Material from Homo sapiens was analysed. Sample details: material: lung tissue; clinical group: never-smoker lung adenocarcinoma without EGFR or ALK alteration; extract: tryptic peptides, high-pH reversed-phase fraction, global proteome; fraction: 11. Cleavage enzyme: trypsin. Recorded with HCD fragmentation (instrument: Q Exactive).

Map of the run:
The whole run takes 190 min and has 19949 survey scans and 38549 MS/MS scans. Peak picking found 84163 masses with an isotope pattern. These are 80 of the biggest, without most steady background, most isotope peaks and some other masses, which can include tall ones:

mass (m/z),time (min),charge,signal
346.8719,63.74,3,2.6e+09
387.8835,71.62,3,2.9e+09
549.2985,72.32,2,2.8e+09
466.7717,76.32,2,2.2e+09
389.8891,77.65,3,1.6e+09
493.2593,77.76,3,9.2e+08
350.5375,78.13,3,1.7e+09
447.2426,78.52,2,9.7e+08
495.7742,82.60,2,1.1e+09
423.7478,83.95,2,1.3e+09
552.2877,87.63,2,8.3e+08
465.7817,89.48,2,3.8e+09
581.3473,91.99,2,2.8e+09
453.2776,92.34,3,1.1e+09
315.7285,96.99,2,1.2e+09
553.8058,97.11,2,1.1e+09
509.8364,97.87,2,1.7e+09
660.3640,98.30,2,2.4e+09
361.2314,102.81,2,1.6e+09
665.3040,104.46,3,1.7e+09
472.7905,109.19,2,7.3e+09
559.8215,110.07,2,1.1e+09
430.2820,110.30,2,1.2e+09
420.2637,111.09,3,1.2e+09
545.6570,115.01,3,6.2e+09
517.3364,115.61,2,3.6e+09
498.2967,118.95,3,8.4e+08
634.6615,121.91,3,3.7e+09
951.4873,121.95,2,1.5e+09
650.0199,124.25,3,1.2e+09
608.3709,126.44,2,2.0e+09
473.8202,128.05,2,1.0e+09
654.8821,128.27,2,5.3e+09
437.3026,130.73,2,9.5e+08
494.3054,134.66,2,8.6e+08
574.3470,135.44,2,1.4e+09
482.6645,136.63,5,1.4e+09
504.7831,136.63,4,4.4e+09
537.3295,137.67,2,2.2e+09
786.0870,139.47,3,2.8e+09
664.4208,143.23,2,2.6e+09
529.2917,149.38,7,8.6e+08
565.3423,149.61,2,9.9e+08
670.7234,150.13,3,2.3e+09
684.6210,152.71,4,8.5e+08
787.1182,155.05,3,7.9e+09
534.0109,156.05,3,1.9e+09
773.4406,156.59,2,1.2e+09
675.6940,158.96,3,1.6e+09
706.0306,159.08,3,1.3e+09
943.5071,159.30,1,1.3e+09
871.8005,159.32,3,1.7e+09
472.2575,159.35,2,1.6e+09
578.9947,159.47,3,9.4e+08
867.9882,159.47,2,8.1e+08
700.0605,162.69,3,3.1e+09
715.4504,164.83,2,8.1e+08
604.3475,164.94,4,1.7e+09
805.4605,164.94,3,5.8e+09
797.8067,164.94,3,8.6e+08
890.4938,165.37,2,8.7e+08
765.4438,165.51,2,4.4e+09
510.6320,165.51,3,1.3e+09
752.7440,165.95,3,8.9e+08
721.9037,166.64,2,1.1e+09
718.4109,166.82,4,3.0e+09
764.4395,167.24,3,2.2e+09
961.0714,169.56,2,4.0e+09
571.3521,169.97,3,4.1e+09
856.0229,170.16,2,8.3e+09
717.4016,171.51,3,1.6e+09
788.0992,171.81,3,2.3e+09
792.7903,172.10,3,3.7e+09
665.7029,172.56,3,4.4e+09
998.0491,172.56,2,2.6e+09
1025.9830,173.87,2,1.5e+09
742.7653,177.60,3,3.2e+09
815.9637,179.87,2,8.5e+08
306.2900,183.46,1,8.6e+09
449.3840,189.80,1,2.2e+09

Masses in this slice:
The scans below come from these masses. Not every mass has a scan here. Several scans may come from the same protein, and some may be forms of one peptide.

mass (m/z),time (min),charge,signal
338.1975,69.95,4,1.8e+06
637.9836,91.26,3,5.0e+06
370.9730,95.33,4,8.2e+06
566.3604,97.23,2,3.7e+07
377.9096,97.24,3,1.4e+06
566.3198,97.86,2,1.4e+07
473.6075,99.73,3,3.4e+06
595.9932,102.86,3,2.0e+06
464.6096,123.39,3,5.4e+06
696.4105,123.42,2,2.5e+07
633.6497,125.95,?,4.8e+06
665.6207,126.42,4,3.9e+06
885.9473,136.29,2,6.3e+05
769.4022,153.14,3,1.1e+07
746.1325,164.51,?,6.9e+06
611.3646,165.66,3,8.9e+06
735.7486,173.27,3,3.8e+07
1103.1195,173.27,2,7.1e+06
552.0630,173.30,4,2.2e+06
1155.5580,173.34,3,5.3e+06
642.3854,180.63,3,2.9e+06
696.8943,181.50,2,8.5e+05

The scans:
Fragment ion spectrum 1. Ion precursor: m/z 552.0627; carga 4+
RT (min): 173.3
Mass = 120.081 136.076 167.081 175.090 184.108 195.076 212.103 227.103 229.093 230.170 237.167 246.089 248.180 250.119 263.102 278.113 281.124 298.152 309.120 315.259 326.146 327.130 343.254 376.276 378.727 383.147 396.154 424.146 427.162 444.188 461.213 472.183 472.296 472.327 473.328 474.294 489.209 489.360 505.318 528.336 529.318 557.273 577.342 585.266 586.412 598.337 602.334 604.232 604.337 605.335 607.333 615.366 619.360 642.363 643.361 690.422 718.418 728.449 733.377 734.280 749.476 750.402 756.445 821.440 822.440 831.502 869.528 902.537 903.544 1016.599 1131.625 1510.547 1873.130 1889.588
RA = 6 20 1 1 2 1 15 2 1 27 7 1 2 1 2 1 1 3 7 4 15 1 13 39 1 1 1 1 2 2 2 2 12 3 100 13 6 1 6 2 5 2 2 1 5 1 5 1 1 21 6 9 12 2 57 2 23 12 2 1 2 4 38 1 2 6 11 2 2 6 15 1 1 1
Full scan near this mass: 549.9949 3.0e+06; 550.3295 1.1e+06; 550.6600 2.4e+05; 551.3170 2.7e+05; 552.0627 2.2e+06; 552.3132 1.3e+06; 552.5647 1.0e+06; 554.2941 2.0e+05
Proposed peptides:
1. [+229.1629]-IEGNLIFDPNNYLPK[+229.1629] | 99%
Source protein: Apolipoprotein B-100 (APOB, P04114)
Identified fragments: 120.08 F immonium; 136.08 Y immonium; 184.11 int(PN-CO); 212.10 int(PN); 229.09 int(NN); 230.17 intact tag; 237.17 y(2)++; 250.12 int(NY-CO); 263.10 int(FD); 278.11 int(NY); 315.26 a(1)+; 326.15 int(PNN); 327.13 int(DPN); 343.25 b(1)+; 376.28 y(1)+; 472.30 b(2)+; 473.33 y(2)+; 489.21 int(PNNY); 529.32 b(3)+; 586.41 y(3)+; 615.37 a(4)+; 643.36 b(4)+; 728.45 a(5)+; 749.48 y(4)+; 756.45 b(5)+; 869.53 b(6)+; 1016.60 b(7)+; 1131.63 b(8)+

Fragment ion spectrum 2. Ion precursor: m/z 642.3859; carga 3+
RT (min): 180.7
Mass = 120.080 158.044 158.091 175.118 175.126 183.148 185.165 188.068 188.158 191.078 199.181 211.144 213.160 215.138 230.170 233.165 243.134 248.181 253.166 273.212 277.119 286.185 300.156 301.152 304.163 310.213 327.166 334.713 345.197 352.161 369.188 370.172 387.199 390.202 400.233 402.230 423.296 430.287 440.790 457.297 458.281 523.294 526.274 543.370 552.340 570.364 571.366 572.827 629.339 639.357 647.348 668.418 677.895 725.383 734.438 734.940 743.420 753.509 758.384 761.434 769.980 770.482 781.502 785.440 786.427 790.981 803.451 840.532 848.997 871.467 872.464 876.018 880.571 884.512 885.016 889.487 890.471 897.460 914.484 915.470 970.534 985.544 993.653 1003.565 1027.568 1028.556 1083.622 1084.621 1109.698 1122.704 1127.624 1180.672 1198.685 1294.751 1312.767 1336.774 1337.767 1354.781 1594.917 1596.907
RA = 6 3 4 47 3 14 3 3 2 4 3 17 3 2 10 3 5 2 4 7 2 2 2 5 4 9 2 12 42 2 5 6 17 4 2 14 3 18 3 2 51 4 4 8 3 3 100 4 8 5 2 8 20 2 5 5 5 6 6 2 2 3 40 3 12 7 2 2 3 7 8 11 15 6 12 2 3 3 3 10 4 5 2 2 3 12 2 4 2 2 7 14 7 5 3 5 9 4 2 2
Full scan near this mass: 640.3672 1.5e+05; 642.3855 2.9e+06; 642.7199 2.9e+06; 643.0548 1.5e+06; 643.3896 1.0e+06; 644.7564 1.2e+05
Proposed peptides:
1. [+229.1629]-DIIPLVLEFLRPDR | 99%
Source protein: Proteasome activator complex subunit 4 (PSME4, Q14997)
Identified fragments: 120.08 F immonium; 158.09 y(1)-NH3+; 175.12 y(1)+; 183.15 int(IP-CO); 185.17 int(LV-CO); 211.14 int(IP); 213.16 int(LV); 215.14 int(LE-CO); 230.17 intact tag; 243.13 int(LE); 277.12 int(EF); 310.21 int(PLV); 345.20 b(1)+; 369.19 y(3)-H2O+; 370.17 y(3)-NH3+; 387.20 y(3)+; 390.20 int(LEF); 402.23 y(6)++; 423.30 int(IPLV); 430.29 a(2)+; 458.28 b(2)+; 523.29 y(8)++; 526.27 y(4)-NH3+; 543.37 a(3)+; 552.34 int(PLVLE); 571.37 b(3)+; 572.83 y(9)++; 639.36 y(5)-NH3+; 668.42 b(4)+; 677.90 y(11)++; 734.44 y(12)++; 734.94 y(12)++ M+1; 753.51 a(5)+; 769.98 b(11)++; 770.48 b(11)++ M+1; 781.50 b(5)+; 785.44 y(6)-H2O+; 786.43 y(6)-NH3+; 790.98 y(13)++; 803.45 y(6)+; 876.02 b(13)++; 880.57 b(6)+; 914.48 y(7)-H2O+; 915.47 y(7)-NH3+; 993.65 b(7)+; 1027.57 y(8)-H2O+; 1028.56 y(8)-NH3+; 1122.70 b(8)+; 1127.62 y(9)-NH3+; 1336.77 y(11)-H2O+; 1337.77 y(11)-NH3+; 1354.78 y(11)+

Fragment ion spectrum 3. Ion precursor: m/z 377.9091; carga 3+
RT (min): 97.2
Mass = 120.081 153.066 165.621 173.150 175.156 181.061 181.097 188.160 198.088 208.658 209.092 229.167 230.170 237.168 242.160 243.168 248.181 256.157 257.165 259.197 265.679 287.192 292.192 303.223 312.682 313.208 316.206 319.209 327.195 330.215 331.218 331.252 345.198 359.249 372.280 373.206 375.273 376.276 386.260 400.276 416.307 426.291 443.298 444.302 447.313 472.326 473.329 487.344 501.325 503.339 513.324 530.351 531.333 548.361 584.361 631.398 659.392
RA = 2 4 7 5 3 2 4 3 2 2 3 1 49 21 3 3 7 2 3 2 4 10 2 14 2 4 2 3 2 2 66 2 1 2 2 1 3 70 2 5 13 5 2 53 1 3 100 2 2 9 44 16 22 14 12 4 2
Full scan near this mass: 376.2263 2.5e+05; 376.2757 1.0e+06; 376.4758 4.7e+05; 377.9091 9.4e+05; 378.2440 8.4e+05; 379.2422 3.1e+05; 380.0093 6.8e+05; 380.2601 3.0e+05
Proposed peptides:
1. [+229.1629]-LTGTGPK[+229.1629] | 85%
2. [+229.1629]-TLGTGPK[+229.1629] | 10%
The order of two neighbouring residues is in doubt.
Source protein: Calmodulin-regulated spectrin-associated protein 1 (CAMSAP1, Q5T5Y3)
Identified fragments (first sequence): 230.17 intact tag; 237.17 y(2)++; 257.17 y(3)-NH3++; 265.68 y(3)++; 316.21 y(4)++; 359.25 y(1)-NH3+; 376.28 y(1)+; 416.31 a(2)+; 426.29 b(2)-H2O+; 444.30 b(2)+; 473.33 y(2)+; 501.33 b(3)+; 513.32 y(3)-NH3+; 530.35 y(3)+; 584.36 b(4)-H2O+; 631.40 y(4)+; 659.39 b(5)+

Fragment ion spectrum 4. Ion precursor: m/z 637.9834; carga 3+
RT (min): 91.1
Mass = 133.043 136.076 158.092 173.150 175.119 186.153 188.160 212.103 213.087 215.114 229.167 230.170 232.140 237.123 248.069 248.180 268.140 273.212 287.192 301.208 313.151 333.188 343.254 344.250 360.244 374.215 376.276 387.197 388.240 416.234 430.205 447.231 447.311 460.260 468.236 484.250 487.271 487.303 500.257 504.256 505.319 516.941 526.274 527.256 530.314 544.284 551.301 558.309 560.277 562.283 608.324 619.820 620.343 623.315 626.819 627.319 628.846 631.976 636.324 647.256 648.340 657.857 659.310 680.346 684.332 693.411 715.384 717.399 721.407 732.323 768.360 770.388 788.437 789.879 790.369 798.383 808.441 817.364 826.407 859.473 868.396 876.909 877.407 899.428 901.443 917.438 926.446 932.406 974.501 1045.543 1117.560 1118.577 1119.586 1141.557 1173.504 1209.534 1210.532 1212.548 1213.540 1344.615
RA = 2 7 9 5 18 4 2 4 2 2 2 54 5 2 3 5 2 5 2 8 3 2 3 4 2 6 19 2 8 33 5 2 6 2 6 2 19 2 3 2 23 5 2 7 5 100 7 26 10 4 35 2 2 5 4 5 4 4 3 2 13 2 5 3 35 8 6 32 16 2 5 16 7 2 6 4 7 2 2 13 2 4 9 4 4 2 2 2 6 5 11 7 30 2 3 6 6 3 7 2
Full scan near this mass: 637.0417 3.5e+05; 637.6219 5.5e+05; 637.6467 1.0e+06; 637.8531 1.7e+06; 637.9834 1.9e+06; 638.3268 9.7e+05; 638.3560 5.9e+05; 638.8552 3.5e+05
Proposed peptides:
1. [+229.1629]-GTYGLSC[+57.0215]QRDPNTGR selected as M+1 | 99%
Source protein: Apolipoprotein B-100 (APOB, P04114)
Identified fragments: 133.04 C(cam) immonium; 136.08 Y immonium; 158.09 y(1)-NH3+; 175.12 y(1)+; 215.11 y(2)-NH3+; 230.17 intact tag; 232.14 y(2)+; 287.19 b(1)+; 313.15 int(PNT); 333.19 y(3)+; 360.24 a(2)+; 388.24 b(2)+; 430.21 y(4)-NH3+; 447.23 y(4)+; 526.27 y(5)-H2O+; 527.26 y(5)-NH3+; 544.28 y(5)+; 551.30 b(3)+; 608.32 b(4)+; 626.82 b(9)++; 627.32 b(9)++ M+1; 631.98 parent-NH3+++; 659.31 y(6)+; 684.33 b(10)++; 693.41 a(5)+; 721.41 b(5)+; 789.88 b(12)++; 798.38 y(7)-NH3+; 808.44 b(6)+; 926.45 y(8)-NH3+; 1173.50 y(10)-NH3+

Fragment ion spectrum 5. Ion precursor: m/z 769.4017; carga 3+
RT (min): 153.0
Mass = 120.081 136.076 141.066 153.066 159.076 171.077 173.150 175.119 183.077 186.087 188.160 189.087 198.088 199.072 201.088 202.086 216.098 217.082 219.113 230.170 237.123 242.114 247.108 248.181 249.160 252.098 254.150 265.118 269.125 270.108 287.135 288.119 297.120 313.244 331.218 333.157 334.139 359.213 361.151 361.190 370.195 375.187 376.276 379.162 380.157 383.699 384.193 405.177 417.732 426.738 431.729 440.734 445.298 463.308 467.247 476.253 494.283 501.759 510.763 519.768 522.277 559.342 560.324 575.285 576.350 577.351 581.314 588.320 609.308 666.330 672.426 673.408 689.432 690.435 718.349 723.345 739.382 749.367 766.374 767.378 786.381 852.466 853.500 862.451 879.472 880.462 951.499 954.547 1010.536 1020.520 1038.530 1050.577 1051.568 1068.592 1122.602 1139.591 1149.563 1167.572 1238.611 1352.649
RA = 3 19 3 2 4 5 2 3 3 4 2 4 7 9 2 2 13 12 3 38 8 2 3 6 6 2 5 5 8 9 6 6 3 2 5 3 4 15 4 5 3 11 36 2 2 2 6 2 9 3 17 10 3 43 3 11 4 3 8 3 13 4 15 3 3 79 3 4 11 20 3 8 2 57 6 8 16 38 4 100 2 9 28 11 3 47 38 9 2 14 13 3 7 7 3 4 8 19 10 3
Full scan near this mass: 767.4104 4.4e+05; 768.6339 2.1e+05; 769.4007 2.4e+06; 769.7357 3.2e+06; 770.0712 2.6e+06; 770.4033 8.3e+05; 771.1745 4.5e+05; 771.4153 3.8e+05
Proposed peptides:
1. [+229.1629]-EYSGTIASEANTYLNSK[+229.1629] | 99%
Source protein: Apolipoprotein B-100 (APOB, P04114)
Identified fragments: 136.08 Y immonium; 141.07 int(GT-H2O); 159.08 int(GT); 183.08 int(EA-H2O); 186.09 int(AN); 189.09 int(SE-CO); 198.09 int(NT-H2O); 199.07 int(SE-H2O); 201.09 int(EA); 216.10 int(NT); 217.08 int(SE); 230.17 intact tag; 237.12 int(TY-CO); 247.11 int(TY-H2O); 265.12 int(TY); 269.13 int(ANT-H2O); 270.11 int(ASE-H2O); 287.14 int(ANT); 288.12 int(ASE); 331.22 a(1)+; 359.21 b(1)+; 361.15 int(NTY-H2O); 376.28 y(1)+; 379.16 int(NTY); 445.30 y(2)-H2O+; 463.31 y(2)+; 494.28 a(2)+; 522.28 b(2)+; 559.34 y(3)-H2O+; 560.32 y(3)-NH3+; 577.35 y(3)+; 581.31 a(3)+; 609.31 b(3)+; 666.33 b(4)+; 672.43 y(4)-H2O+; 673.41 y(4)-NH3+; 690.44 y(4)+; 739.38 a(5)+; 749.37 b(5)-H2O+; 767.38 b(5)+; 852.47 a(6)+; 853.50 y(5)+; 862.45 b(6)-H2O+; 880.46 b(6)+; 951.50 b(7)+; 954.55 y(6)+; 1010.54 a(8)+; 1020.52 b(8)-H2O+; 1038.53 b(8)+; 1050.58 y(7)-H2O+; 1051.57 y(7)-NH3+; 1068.59 y(7)+; 1122.60 y(8)-NH3+; 1149.56 b(9)-H2O+; 1167.57 b(9)+; 1238.61 b(10)+; 1352.65 b(11)+

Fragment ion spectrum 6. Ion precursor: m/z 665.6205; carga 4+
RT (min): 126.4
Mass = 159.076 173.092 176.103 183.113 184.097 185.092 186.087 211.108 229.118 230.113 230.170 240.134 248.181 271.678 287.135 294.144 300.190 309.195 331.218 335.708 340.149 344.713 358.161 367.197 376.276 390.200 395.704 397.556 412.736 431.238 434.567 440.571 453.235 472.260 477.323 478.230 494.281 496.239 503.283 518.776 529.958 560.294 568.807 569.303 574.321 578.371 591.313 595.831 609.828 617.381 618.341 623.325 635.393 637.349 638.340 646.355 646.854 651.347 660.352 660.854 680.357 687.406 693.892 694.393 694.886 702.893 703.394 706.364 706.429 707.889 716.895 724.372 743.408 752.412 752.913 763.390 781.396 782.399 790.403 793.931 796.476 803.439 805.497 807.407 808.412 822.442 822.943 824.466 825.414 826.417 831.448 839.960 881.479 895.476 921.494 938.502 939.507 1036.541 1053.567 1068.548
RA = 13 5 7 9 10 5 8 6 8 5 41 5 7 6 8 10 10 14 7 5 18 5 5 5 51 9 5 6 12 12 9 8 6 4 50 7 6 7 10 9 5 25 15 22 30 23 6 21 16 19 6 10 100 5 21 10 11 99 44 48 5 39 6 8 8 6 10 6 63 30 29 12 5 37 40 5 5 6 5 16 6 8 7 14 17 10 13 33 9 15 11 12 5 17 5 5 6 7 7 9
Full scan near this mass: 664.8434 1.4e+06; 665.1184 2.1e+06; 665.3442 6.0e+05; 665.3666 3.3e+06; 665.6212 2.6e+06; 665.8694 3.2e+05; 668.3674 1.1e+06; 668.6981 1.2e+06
Proposed peptides:
1. [+229.1629]-C[+57.0215]LAIHPDM[+15.9949]VTIATGQVAGTTK[+229.1629] selected as M+1 | 90%
Source protein: Echinoderm microtubule-associated protein-like 2 (EML2, O95834)
Identified fragments: 230.11 int(ATG); 230.17 intact tag; 287.14 int(TGQ); 309.20 y(4)-H2O++; 344.71 y(5)-H2O++; 376.28 y(1)+; 390.20 b(1)+; 412.74 b(5)++; 477.32 y(2)+; 503.28 b(2)+; 518.78 b(7)++; 574.32 b(3)+; 578.37 y(3)+; 617.38 y(4)-H2O+; 635.39 y(4)+; 687.41 b(4)+; 706.43 y(5)+; 803.44 y(14)-NH3++; 805.50 y(6)+; 824.47 b(5)+; 1036.54 b(7)+

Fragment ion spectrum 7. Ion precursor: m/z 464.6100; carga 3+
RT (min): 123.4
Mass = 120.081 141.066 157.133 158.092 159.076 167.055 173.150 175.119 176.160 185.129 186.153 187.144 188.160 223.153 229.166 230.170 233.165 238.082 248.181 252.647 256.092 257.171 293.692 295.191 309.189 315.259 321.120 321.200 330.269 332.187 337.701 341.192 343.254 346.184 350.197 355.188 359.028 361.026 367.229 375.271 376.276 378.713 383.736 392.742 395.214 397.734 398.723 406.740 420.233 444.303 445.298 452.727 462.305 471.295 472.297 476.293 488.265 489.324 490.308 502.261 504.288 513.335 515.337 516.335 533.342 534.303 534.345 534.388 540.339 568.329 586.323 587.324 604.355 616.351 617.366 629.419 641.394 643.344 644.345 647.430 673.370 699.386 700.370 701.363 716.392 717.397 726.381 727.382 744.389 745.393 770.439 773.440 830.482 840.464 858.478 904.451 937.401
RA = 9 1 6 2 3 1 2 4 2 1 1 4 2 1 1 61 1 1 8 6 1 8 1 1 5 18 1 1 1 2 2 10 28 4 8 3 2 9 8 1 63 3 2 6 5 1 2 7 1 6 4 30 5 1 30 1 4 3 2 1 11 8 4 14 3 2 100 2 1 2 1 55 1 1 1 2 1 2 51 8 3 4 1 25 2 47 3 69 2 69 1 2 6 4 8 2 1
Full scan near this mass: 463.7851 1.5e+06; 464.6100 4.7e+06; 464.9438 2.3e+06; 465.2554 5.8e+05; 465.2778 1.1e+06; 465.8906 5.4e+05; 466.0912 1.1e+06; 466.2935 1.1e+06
Proposed peptides:
1. [+229.1629]-IEDGTLASK[+229.1629] | 99%
Source protein: Apolipoprotein B-100 (APOB, P04114)
Identified fragments: 141.07 int(GT-H2O); 157.13 int(LA-CO); 159.08 int(GT); 185.13 int(LA); 223.15 y(2)-H2O++; 230.17 intact tag; 315.26 a(1)+; 343.25 b(1)+; 376.28 y(1)+; 444.30 a(2)+; 445.30 y(2)-H2O+; 472.30 b(2)+; 516.34 y(3)-H2O+; 534.35 y(3)+; 587.32 b(3)+; 616.35 a(4)+; 629.42 y(4)-H2O+; 644.35 b(4)+; 647.43 y(4)+; 717.40 a(5)+; 727.38 b(5)-H2O+; 745.39 b(5)+; 830.48 a(6)+; 840.46 b(6)-H2O+; 858.48 b(6)+

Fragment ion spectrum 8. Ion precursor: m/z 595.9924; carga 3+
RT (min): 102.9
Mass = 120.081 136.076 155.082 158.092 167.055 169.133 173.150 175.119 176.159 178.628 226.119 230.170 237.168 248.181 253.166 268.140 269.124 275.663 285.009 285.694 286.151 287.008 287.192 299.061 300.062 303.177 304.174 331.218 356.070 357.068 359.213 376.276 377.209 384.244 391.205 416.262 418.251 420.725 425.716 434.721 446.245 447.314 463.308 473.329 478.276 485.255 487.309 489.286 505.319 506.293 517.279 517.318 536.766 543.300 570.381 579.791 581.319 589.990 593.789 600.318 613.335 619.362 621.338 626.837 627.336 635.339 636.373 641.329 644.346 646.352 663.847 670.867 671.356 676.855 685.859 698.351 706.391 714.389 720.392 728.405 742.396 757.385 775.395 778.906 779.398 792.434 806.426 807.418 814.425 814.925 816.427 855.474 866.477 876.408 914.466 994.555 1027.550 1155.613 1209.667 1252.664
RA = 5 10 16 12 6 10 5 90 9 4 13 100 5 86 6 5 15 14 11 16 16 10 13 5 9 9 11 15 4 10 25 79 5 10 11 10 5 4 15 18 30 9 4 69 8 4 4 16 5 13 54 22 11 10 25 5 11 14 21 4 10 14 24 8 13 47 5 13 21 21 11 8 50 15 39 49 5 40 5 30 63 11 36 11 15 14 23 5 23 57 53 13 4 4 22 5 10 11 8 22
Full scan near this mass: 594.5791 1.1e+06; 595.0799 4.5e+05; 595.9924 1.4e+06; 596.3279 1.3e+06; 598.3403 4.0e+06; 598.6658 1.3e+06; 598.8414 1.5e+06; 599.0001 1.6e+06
Proposed peptides:
1. [+229.1629]-ESAPGALREETLQR | 99%
Source protein: Glutathione hydrolase 7 (GGT7, Q9UJ14)
Identified fragments: 155.08 int(PG); 158.09 y(1)-NH3+; 175.12 y(1)+; 226.12 int(APG); 230.17 intact tag; 286.15 y(2)-NH3+; 303.18 y(2)+; 331.22 a(1)+; 359.21 b(1)+; 416.26 y(3)+; 418.25 a(2)+; 446.25 b(2)+; 489.29 a(3)+; 506.29 b(8)++; 517.28 b(3)+; 589.99 parent-H2O+++; 626.84 y(11)-NH3++; 635.34 b(10)++; 646.35 y(5)+; 670.87 y(12)++; 671.36 b(5)+; 676.86 b(11)-H2O++; 685.86 b(11)++; 714.39 y(13)++; 742.40 b(6)+; 757.39 y(6)-H2O+; 775.40 y(6)+; 806.43 b(13)++; 855.47 b(7)+; 914.47 y(7)-NH3+; 994.56 b(8)-NH3+; 1027.55 y(8)-NH3+; 1155.61 y(10)-NH3+; 1252.66 y(11)-NH3+

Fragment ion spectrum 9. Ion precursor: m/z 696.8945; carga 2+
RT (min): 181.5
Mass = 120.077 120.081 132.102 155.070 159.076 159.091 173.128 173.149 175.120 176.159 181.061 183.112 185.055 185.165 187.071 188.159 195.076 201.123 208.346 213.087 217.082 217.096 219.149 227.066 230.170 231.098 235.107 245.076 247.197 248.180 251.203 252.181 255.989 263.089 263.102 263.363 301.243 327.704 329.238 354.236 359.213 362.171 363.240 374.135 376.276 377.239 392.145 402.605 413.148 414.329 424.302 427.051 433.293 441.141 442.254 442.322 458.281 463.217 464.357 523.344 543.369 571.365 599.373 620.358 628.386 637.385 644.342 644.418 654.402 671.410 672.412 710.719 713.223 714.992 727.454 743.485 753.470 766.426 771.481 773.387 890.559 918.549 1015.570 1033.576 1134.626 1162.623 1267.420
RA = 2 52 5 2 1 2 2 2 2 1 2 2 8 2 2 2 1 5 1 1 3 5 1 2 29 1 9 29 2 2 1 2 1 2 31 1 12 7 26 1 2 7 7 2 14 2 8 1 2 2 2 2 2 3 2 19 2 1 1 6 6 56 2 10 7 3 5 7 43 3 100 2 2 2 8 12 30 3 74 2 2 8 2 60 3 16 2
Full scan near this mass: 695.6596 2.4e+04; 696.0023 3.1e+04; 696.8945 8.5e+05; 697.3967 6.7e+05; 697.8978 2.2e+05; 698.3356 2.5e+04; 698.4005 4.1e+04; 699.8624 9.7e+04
Proposed peptides:
1. [+229.1629]-VLETVFDEVI | 99%
Source protein: Glycogenin-1 (GYG1, P46976)
Identified fragments: 120.08 F immonium; 132.10 y(1)+; 173.13 int(TV-CO); 183.11 int(TV-H2O); 201.12 int(TV); 213.09 int(ET-H2O); 217.08 int(DE-CO); 227.07 int(DE-H2O); 230.17 intact tag; 231.10 int(ET); 235.11 int(FD-CO); 245.08 int(DE); 263.10 int(FD); 301.24 a(1)+; 329.24 b(1)+; 362.17 int(VFD); 374.14 int(FDE-H2O); 392.15 int(FDE); 414.33 a(2)+; 442.32 b(2)+; 463.22 int(TVFD); 543.37 a(3)+; 571.37 b(3)+; 644.42 a(4)+; 654.40 b(4)-H2O+; 672.41 b(4)+; 743.49 a(5)+; 753.47 b(5)-H2O+; 771.48 b(5)+; 890.56 a(6)+; 918.55 b(6)+; 1015.57 b(7)-H2O+; 1033.58 b(7)+; 1134.63 a(8)+; 1162.62 b(8)+

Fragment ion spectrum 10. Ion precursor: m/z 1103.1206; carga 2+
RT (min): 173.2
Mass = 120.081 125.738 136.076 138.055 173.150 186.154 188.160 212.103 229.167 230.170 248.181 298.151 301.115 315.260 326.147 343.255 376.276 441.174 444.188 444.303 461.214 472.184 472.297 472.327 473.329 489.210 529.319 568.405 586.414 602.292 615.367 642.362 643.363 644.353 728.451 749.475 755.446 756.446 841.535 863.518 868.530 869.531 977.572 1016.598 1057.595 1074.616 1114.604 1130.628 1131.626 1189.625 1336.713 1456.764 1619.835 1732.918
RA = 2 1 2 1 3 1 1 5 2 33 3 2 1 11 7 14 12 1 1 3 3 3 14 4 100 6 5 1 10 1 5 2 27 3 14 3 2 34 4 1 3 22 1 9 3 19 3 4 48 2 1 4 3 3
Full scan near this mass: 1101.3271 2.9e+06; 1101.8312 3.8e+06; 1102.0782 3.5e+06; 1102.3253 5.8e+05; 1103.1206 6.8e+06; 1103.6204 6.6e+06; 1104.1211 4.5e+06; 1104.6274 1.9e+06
Same neutral mass as scan 1, at another charge and at about the same time. Recurring here: that scan's b(5)+, b(6)+, b(7)+, b(8)+, y(1)+, y(2)+, y(3)+ and y(4)+.
Proposed peptides:
1. [+229.1629]-IEGNLIFDPNNYLPK[+229.1629] | 99%
Source protein: Apolipoprotein B-100 (APOB, P04114)
Identified fragments: 120.08 F immonium; 136.08 Y immonium; 212.10 int(PN); 230.17 intact tag; 301.12 int(EGN); 315.26 a(1)+; 326.15 int(PNN); 343.26 b(1)+; 376.28 y(1)+; 441.17 int(DPNN); 444.30 a(2)+; 472.30 b(2)+; 473.33 y(2)+; 489.21 int(PNNY); 529.32 b(3)+; 568.41 y(3)-H2O+; 586.41 y(3)+; 602.29 int(PNNYL); 615.37 a(4)+; 643.36 b(4)+; 728.45 a(5)+; 749.48 y(4)+; 756.45 b(5)+; 841.54 a(6)+; 863.52 y(5)+; 869.53 b(6)+; 977.57 y(6)+; 1016.60 b(7)+; 1057.60 y(7)-NH3+; 1074.62 y(7)+; 1114.60 b(8)-NH3+; 1131.63 b(8)+; 1336.71 y(9)+; 1456.76 b(11)+; 1619.84 b(12)+; 1732.92 b(13)+

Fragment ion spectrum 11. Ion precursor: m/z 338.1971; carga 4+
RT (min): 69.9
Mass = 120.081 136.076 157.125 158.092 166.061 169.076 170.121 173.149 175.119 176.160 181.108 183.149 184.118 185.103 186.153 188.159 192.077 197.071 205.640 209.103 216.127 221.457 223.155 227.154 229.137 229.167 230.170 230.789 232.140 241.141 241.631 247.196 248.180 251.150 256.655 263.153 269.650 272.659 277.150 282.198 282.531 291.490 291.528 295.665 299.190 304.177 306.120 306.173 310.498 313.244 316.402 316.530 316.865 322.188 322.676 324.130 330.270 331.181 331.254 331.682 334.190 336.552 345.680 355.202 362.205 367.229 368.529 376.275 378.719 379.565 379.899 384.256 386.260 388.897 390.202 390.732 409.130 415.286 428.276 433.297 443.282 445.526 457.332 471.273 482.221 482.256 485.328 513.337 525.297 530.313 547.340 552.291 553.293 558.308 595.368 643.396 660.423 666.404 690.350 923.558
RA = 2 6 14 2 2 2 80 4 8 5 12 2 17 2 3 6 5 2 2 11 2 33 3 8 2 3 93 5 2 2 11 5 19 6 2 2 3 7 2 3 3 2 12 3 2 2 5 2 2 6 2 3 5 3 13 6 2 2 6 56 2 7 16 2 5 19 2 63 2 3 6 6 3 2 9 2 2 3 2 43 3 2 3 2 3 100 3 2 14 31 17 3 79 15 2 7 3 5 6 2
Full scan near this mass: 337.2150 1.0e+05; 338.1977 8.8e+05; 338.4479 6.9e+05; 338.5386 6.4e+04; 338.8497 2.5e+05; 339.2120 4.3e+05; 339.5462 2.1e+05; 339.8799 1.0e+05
Proposed peptides:
1. [+229.1629]-HDAHLNGK[+229.1629] | 99%
Source protein: Apolipoprotein B-100 (APOB, P04114)
Identified fragments: 181.11 int(AH-CO); 184.12 b(1)++; 209.10 int(AH); 223.16 int(HL-CO); 230.17 intact tag; 230.79 b(4)+++; 241.63 b(2)++; 251.15 int(HL); 277.15 b(3)++; 322.19 int(AHL); 324.13 int(DAH); 345.68 b(4)++; 367.23 b(1)+; 376.28 y(1)+; 390.73 y(5)-NH3++; 415.29 y(2)-H2O+; 433.30 y(2)+; 482.26 b(2)+; 525.30 a(3)+; 530.31 y(3)-NH3+; 547.34 y(3)+; 553.29 b(3)+; 643.40 y(4)-NH3+; 660.42 y(4)+; 690.35 b(4)+

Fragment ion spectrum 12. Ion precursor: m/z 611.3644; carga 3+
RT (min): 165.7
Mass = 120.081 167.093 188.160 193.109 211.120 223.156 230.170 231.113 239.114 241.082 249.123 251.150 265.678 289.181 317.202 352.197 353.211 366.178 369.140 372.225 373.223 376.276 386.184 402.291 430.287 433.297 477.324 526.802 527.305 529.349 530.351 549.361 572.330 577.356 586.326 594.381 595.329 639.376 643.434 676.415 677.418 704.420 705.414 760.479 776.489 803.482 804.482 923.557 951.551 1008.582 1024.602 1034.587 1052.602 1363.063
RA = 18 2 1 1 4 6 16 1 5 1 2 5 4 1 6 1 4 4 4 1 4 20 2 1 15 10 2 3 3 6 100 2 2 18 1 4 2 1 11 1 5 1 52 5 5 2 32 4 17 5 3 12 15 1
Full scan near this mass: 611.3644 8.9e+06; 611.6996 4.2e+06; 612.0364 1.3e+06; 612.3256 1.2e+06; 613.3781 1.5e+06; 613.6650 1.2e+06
Proposed peptides:
1. [+229.1629]-SIFQVFTHLPGK[+229.1629] | 99%
Source protein: Exocyst complex component 6 (EXOC6, Q8TAG9)
Identified fragments: 120.08 F immonium; 211.12 int(TH-CO); 223.16 int(HL-CO); 230.17 intact tag; 231.11 int(FT-H2O); 239.11 int(TH); 249.12 int(FT); 251.15 int(HL); 265.68 y(3)++; 317.20 b(1)+; 352.20 int(THL); 376.28 y(1)+; 386.18 int(FTH); 402.29 a(2)+; 430.29 b(2)+; 433.30 y(2)+; 530.35 y(3)+; 549.36 a(3)+; 577.36 b(3)+; 586.33 b(8)-H2O++; 595.33 b(8)++; 643.43 y(4)+; 677.42 a(4)+; 705.41 b(4)+; 776.49 a(5)+; 804.48 b(5)+; 923.56 a(6)+; 951.55 b(6)+; 1024.60 a(7)+; 1034.59 b(7)-H2O+; 1052.60 b(7)+

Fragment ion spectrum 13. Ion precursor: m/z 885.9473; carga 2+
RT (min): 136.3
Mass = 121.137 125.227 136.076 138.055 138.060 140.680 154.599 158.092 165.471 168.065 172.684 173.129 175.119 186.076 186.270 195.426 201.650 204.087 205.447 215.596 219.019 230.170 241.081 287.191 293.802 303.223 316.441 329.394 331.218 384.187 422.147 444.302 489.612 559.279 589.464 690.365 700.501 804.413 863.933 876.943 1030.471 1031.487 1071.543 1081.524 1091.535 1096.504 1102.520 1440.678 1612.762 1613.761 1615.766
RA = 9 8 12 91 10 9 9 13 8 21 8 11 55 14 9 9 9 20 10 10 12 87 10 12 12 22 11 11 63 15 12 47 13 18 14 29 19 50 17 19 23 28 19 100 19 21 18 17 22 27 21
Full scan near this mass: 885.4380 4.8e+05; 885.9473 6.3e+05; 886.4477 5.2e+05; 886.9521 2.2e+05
Proposed peptides:
1. [+229.1629]-TLMDNYEVSGGTVR | 90%
Source protein: Nuclear factor NF-kappa-B p105 subunit (NFKB1, P19838)
Identified fragments: 136.08 Y immonium; 158.09 y(1)-NH3+; 175.12 y(1)+; 230.17 intact tag; 303.22 a(1)+; 331.22 b(1)+; 444.30 b(2)+; 559.28 y(6)-NH3+; 690.37 b(4)+; 804.41 b(5)+; 876.94 parent-H2O++; 1081.52 y(10)+; 1440.68 y(13)+

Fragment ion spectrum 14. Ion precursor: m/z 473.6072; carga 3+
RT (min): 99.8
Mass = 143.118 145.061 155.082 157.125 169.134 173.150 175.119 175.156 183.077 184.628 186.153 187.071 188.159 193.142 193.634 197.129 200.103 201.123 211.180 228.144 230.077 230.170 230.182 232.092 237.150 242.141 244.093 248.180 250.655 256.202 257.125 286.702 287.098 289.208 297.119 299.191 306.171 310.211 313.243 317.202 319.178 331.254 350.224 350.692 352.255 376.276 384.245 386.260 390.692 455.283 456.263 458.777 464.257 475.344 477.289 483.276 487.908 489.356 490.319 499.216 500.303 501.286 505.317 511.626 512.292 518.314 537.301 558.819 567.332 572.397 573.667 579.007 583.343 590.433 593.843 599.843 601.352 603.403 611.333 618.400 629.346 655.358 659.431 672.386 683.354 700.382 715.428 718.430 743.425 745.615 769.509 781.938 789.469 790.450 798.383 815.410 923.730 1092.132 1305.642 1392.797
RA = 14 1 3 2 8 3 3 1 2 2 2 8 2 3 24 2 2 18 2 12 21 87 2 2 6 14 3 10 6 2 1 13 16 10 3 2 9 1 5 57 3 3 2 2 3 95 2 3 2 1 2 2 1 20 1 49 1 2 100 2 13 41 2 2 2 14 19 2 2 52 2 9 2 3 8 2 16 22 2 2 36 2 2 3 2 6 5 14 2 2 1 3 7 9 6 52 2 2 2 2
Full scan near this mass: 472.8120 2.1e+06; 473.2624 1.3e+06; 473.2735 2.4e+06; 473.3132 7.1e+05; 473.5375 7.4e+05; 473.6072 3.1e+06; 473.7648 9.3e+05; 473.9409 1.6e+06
Proposed peptides:
1. [+229.1629]-SPSQADINK[+229.1629] selected as M+1 | 99%
Source protein: Apolipoprotein B-100 (APOB, P04114)
Identified fragments: 187.07 int(AD); 200.10 int(QA); 230.17 intact tag; 237.15 y(2)-NH3++; 289.21 a(1)+; 317.20 b(1)+; 376.28 y(1)+; 386.26 a(2)+; 483.28 b(3)-H2O+; 490.32 y(2)+; 499.22 int(PSQAD); 501.29 b(3)+; 601.35 a(4)+; 603.40 y(3)+; 611.33 b(4)-H2O+; 629.35 b(4)+; 672.39 a(5)+; 683.35 b(5)-NH3+; 700.38 b(5)+; 718.43 y(4)+; 789.47 y(5)+; 798.38 b(6)-NH3+; 815.41 b(6)+

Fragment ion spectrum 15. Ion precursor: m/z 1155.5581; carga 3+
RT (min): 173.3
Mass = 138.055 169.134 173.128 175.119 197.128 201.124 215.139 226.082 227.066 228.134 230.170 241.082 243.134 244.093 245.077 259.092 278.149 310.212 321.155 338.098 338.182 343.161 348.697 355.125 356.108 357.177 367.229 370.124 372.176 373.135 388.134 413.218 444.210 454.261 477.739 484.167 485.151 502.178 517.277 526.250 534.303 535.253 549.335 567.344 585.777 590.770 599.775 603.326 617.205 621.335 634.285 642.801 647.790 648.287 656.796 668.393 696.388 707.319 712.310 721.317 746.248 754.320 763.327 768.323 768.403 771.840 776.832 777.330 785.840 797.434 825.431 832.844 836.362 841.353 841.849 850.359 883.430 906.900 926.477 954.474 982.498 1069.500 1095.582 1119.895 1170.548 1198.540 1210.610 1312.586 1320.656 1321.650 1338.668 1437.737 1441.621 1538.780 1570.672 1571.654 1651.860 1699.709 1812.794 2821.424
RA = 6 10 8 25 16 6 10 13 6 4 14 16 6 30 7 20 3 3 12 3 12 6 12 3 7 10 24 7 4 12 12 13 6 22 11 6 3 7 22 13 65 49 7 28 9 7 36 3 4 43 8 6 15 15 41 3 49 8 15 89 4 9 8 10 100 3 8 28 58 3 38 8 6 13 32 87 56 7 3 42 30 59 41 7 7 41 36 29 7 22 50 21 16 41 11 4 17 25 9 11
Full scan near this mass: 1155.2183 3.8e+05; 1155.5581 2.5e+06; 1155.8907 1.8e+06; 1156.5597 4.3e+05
Proposed peptides:
1. [+229.1629]-HSLEEEDENEEEILTVQDLVDFSPVYR selected as M+1 | 99%
Source protein: Exocyst complex component 6 (EXOC6, Q8TAG9)
Identified fragments: 169.13 int(PV-CO); 173.13 int(SL-CO); 175.12 y(1)+; 197.13 int(PV); 201.12 int(SL); 215.14 int(LT); 226.08 int(EN-H2O); 227.07 int(ED-H2O); 228.13 int(VQ); 230.17 intact tag; 241.08 int(EE-H2O); 243.13 int(LE); 244.09 int(EN); 245.08 int(ED); 259.09 int(EE); 321.16 y(2)-NH3+; 338.18 y(2)+; 343.16 int(VQD); 348.70 b(4)++; 355.13 int(ENE-H2O); 357.18 int(QDL); 367.23 b(1)+; 370.12 int(EEE-H2O); 372.18 int(LEE); 373.14 int(ENE); 388.13 int(EEE); 413.22 b(5)++; 444.21 int(TVQD); 454.26 b(2)+; 477.74 b(6)++; 502.18 int(ENEE); 517.28 y(4)-NH3+; 526.25 b(7)-H2O++; 534.30 y(4)+; 535.25 b(7)++; 549.34 b(3)-H2O+; 567.34 b(3)+; 590.77 b(8)-H2O++; 599.78 b(8)++; 603.33 y(5)-H2O+; 621.34 y(5)+; 647.79 b(9)-H2O++; 648.29 b(9)-NH3++; 656.80 b(9)++; 668.39 a(4)+; 696.39 b(4)+; 712.31 b(10)-H2O++; 721.32 b(10)++; 768.40 y(6)+; 776.83 b(11)-H2O++; 777.33 b(11)-NH3++; 785.84 b(11)++; 797.43 a(5)+; 825.43 b(5)+; 841.35 b(12)-H2O++; 841.85 b(12)-NH3++; 850.36 b(12)++; 883.43 y(7)+; 906.90 b(13)++; 926.48 a(6)+; 954.47 b(6)+; 982.50 y(8)+; 1069.50 b(7)+; 1095.58 y(9)+; 1170.55 a(8)+; 1198.54 b(8)+; 1210.61 y(10)+; 1312.59 b(9)+; 1320.66 y(11)-H2O+; 1321.65 y(11)-NH3+; 1338.67 y(11)+; 1437.74 y(12)+; 1441.62 b(10)+; 1538.78 y(13)+; 1570.67 b(11)+; 1651.86 y(14)+; 1699.71 b(12)+; 1812.79 b(13)+

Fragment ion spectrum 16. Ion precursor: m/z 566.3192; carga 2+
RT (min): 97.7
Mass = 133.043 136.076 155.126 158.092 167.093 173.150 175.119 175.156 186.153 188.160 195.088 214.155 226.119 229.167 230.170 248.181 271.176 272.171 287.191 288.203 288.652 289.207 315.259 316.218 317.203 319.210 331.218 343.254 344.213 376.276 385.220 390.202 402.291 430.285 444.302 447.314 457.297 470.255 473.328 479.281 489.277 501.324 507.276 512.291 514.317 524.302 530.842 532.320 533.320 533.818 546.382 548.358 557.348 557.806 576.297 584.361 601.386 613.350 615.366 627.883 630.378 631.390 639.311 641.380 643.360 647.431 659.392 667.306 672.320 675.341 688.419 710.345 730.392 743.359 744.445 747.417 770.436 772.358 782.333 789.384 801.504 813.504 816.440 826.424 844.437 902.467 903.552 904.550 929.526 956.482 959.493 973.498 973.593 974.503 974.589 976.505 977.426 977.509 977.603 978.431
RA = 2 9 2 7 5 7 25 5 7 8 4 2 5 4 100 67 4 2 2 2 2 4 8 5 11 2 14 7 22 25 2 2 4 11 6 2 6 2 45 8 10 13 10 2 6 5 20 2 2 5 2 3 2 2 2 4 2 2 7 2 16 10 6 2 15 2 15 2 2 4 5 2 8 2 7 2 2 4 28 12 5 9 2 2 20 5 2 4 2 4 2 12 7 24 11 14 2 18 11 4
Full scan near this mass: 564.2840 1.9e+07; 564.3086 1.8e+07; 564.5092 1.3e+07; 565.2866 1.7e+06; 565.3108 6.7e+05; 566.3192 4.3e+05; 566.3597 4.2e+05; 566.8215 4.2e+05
Proposed peptides:
1. [+229.1629]-LNGESNLR | 99%
Source protein: Apolipoprotein B-100 (APOB, P04114)
Identified fragments: 158.09 y(1)-NH3+; 175.12 y(1)+; 230.17 intact tag; 271.18 y(2)-NH3+; 288.20 y(2)+; 315.26 a(1)+; 343.25 b(1)+; 385.22 y(3)-NH3+; 457.30 b(2)+; 489.28 y(4)+; 514.32 b(3)+; 557.81 parent-NH3++; 615.37 a(4)+; 643.36 b(4)+; 675.34 y(6)+; 730.39 b(5)+; 772.36 y(7)-NH3+; 789.38 y(7)+; 816.44 a(6)+; 826.42 b(6)-H2O+; 844.44 b(6)+

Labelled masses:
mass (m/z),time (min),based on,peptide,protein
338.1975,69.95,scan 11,[+229.1629]-HDAHLNGK[+229.1629],APOB
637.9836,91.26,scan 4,[+229.1629]-GTYGLSC[+57.0215]QRDPNTGR selected as M+1,APOB
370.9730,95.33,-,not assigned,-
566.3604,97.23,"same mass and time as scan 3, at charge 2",[+229.1629]-LTGTGPK[+229.1629],CAMSAP1
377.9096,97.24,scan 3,[+229.1629]-LTGTGPK[+229.1629],CAMSAP1
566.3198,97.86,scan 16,[+229.1629]-LNGESNLR,APOB
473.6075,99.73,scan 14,[+229.1629]-SPSQADINK[+229.1629] selected as M+1,APOB
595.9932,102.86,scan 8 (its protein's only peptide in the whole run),[+229.1629]-ESAPGALREETLQR,GGT7 (rests on one peptide)
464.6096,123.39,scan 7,[+229.1629]-IEDGTLASK[+229.1629],APOB
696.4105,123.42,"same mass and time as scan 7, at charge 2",[+229.1629]-IEDGTLASK[+229.1629],APOB
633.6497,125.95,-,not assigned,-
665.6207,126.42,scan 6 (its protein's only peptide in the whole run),[+229.1629]-C[+57.0215]LAIHPDM[+15.9949]VTIATGQVAGTTK[+229.1629] selected as M+1,EML2 (rests on one peptide)
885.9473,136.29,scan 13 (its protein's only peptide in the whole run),[+229.1629]-TLMDNYEVSGGTVR,NFKB1 (rests on one peptide)
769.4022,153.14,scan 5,[+229.1629]-EYSGTIASEANTYLNSK[+229.1629],APOB
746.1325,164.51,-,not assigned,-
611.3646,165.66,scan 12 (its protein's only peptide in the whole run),[+229.1629]-SIFQVFTHLPGK[+229.1629],EXOC6 (rests on one peptide)
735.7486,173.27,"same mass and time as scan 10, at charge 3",[+229.1629]-IEGNLIFDPNNYLPK[+229.1629],APOB
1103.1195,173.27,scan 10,[+229.1629]-IEGNLIFDPNNYLPK[+229.1629],APOB
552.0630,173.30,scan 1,[+229.1629]-IEGNLIFDPNNYLPK[+229.1629],APOB
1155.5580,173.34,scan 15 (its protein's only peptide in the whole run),[+229.1629]-HSLEEEDENEEEILTVQDLVDFSPVYR selected as M+1,EXOC6 (rests on one peptide)
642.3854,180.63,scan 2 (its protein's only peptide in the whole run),[+229.1629]-DIIPLVLEFLRPDR,PSME4 (rests on one peptide)
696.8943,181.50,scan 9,[+229.1629]-VLETVFDEVI,GYG1

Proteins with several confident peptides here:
- Scans 1, 4, 5, 7, 10, 11, 14 and 16: 7 peptides of Apolipoprotein B-100 (APOB, P04114). These scans cover residues 568-576, 655-669, 1499-1521, 3021-3028, 3508-3524 and 3936-3944 of its 4563 residues.
- Scans 12 and 15: 2 peptides of Exocyst complex component 6 (EXOC6, Q8TAG9). These scans cover residues 262-288 and 642-653 of its 804 residues.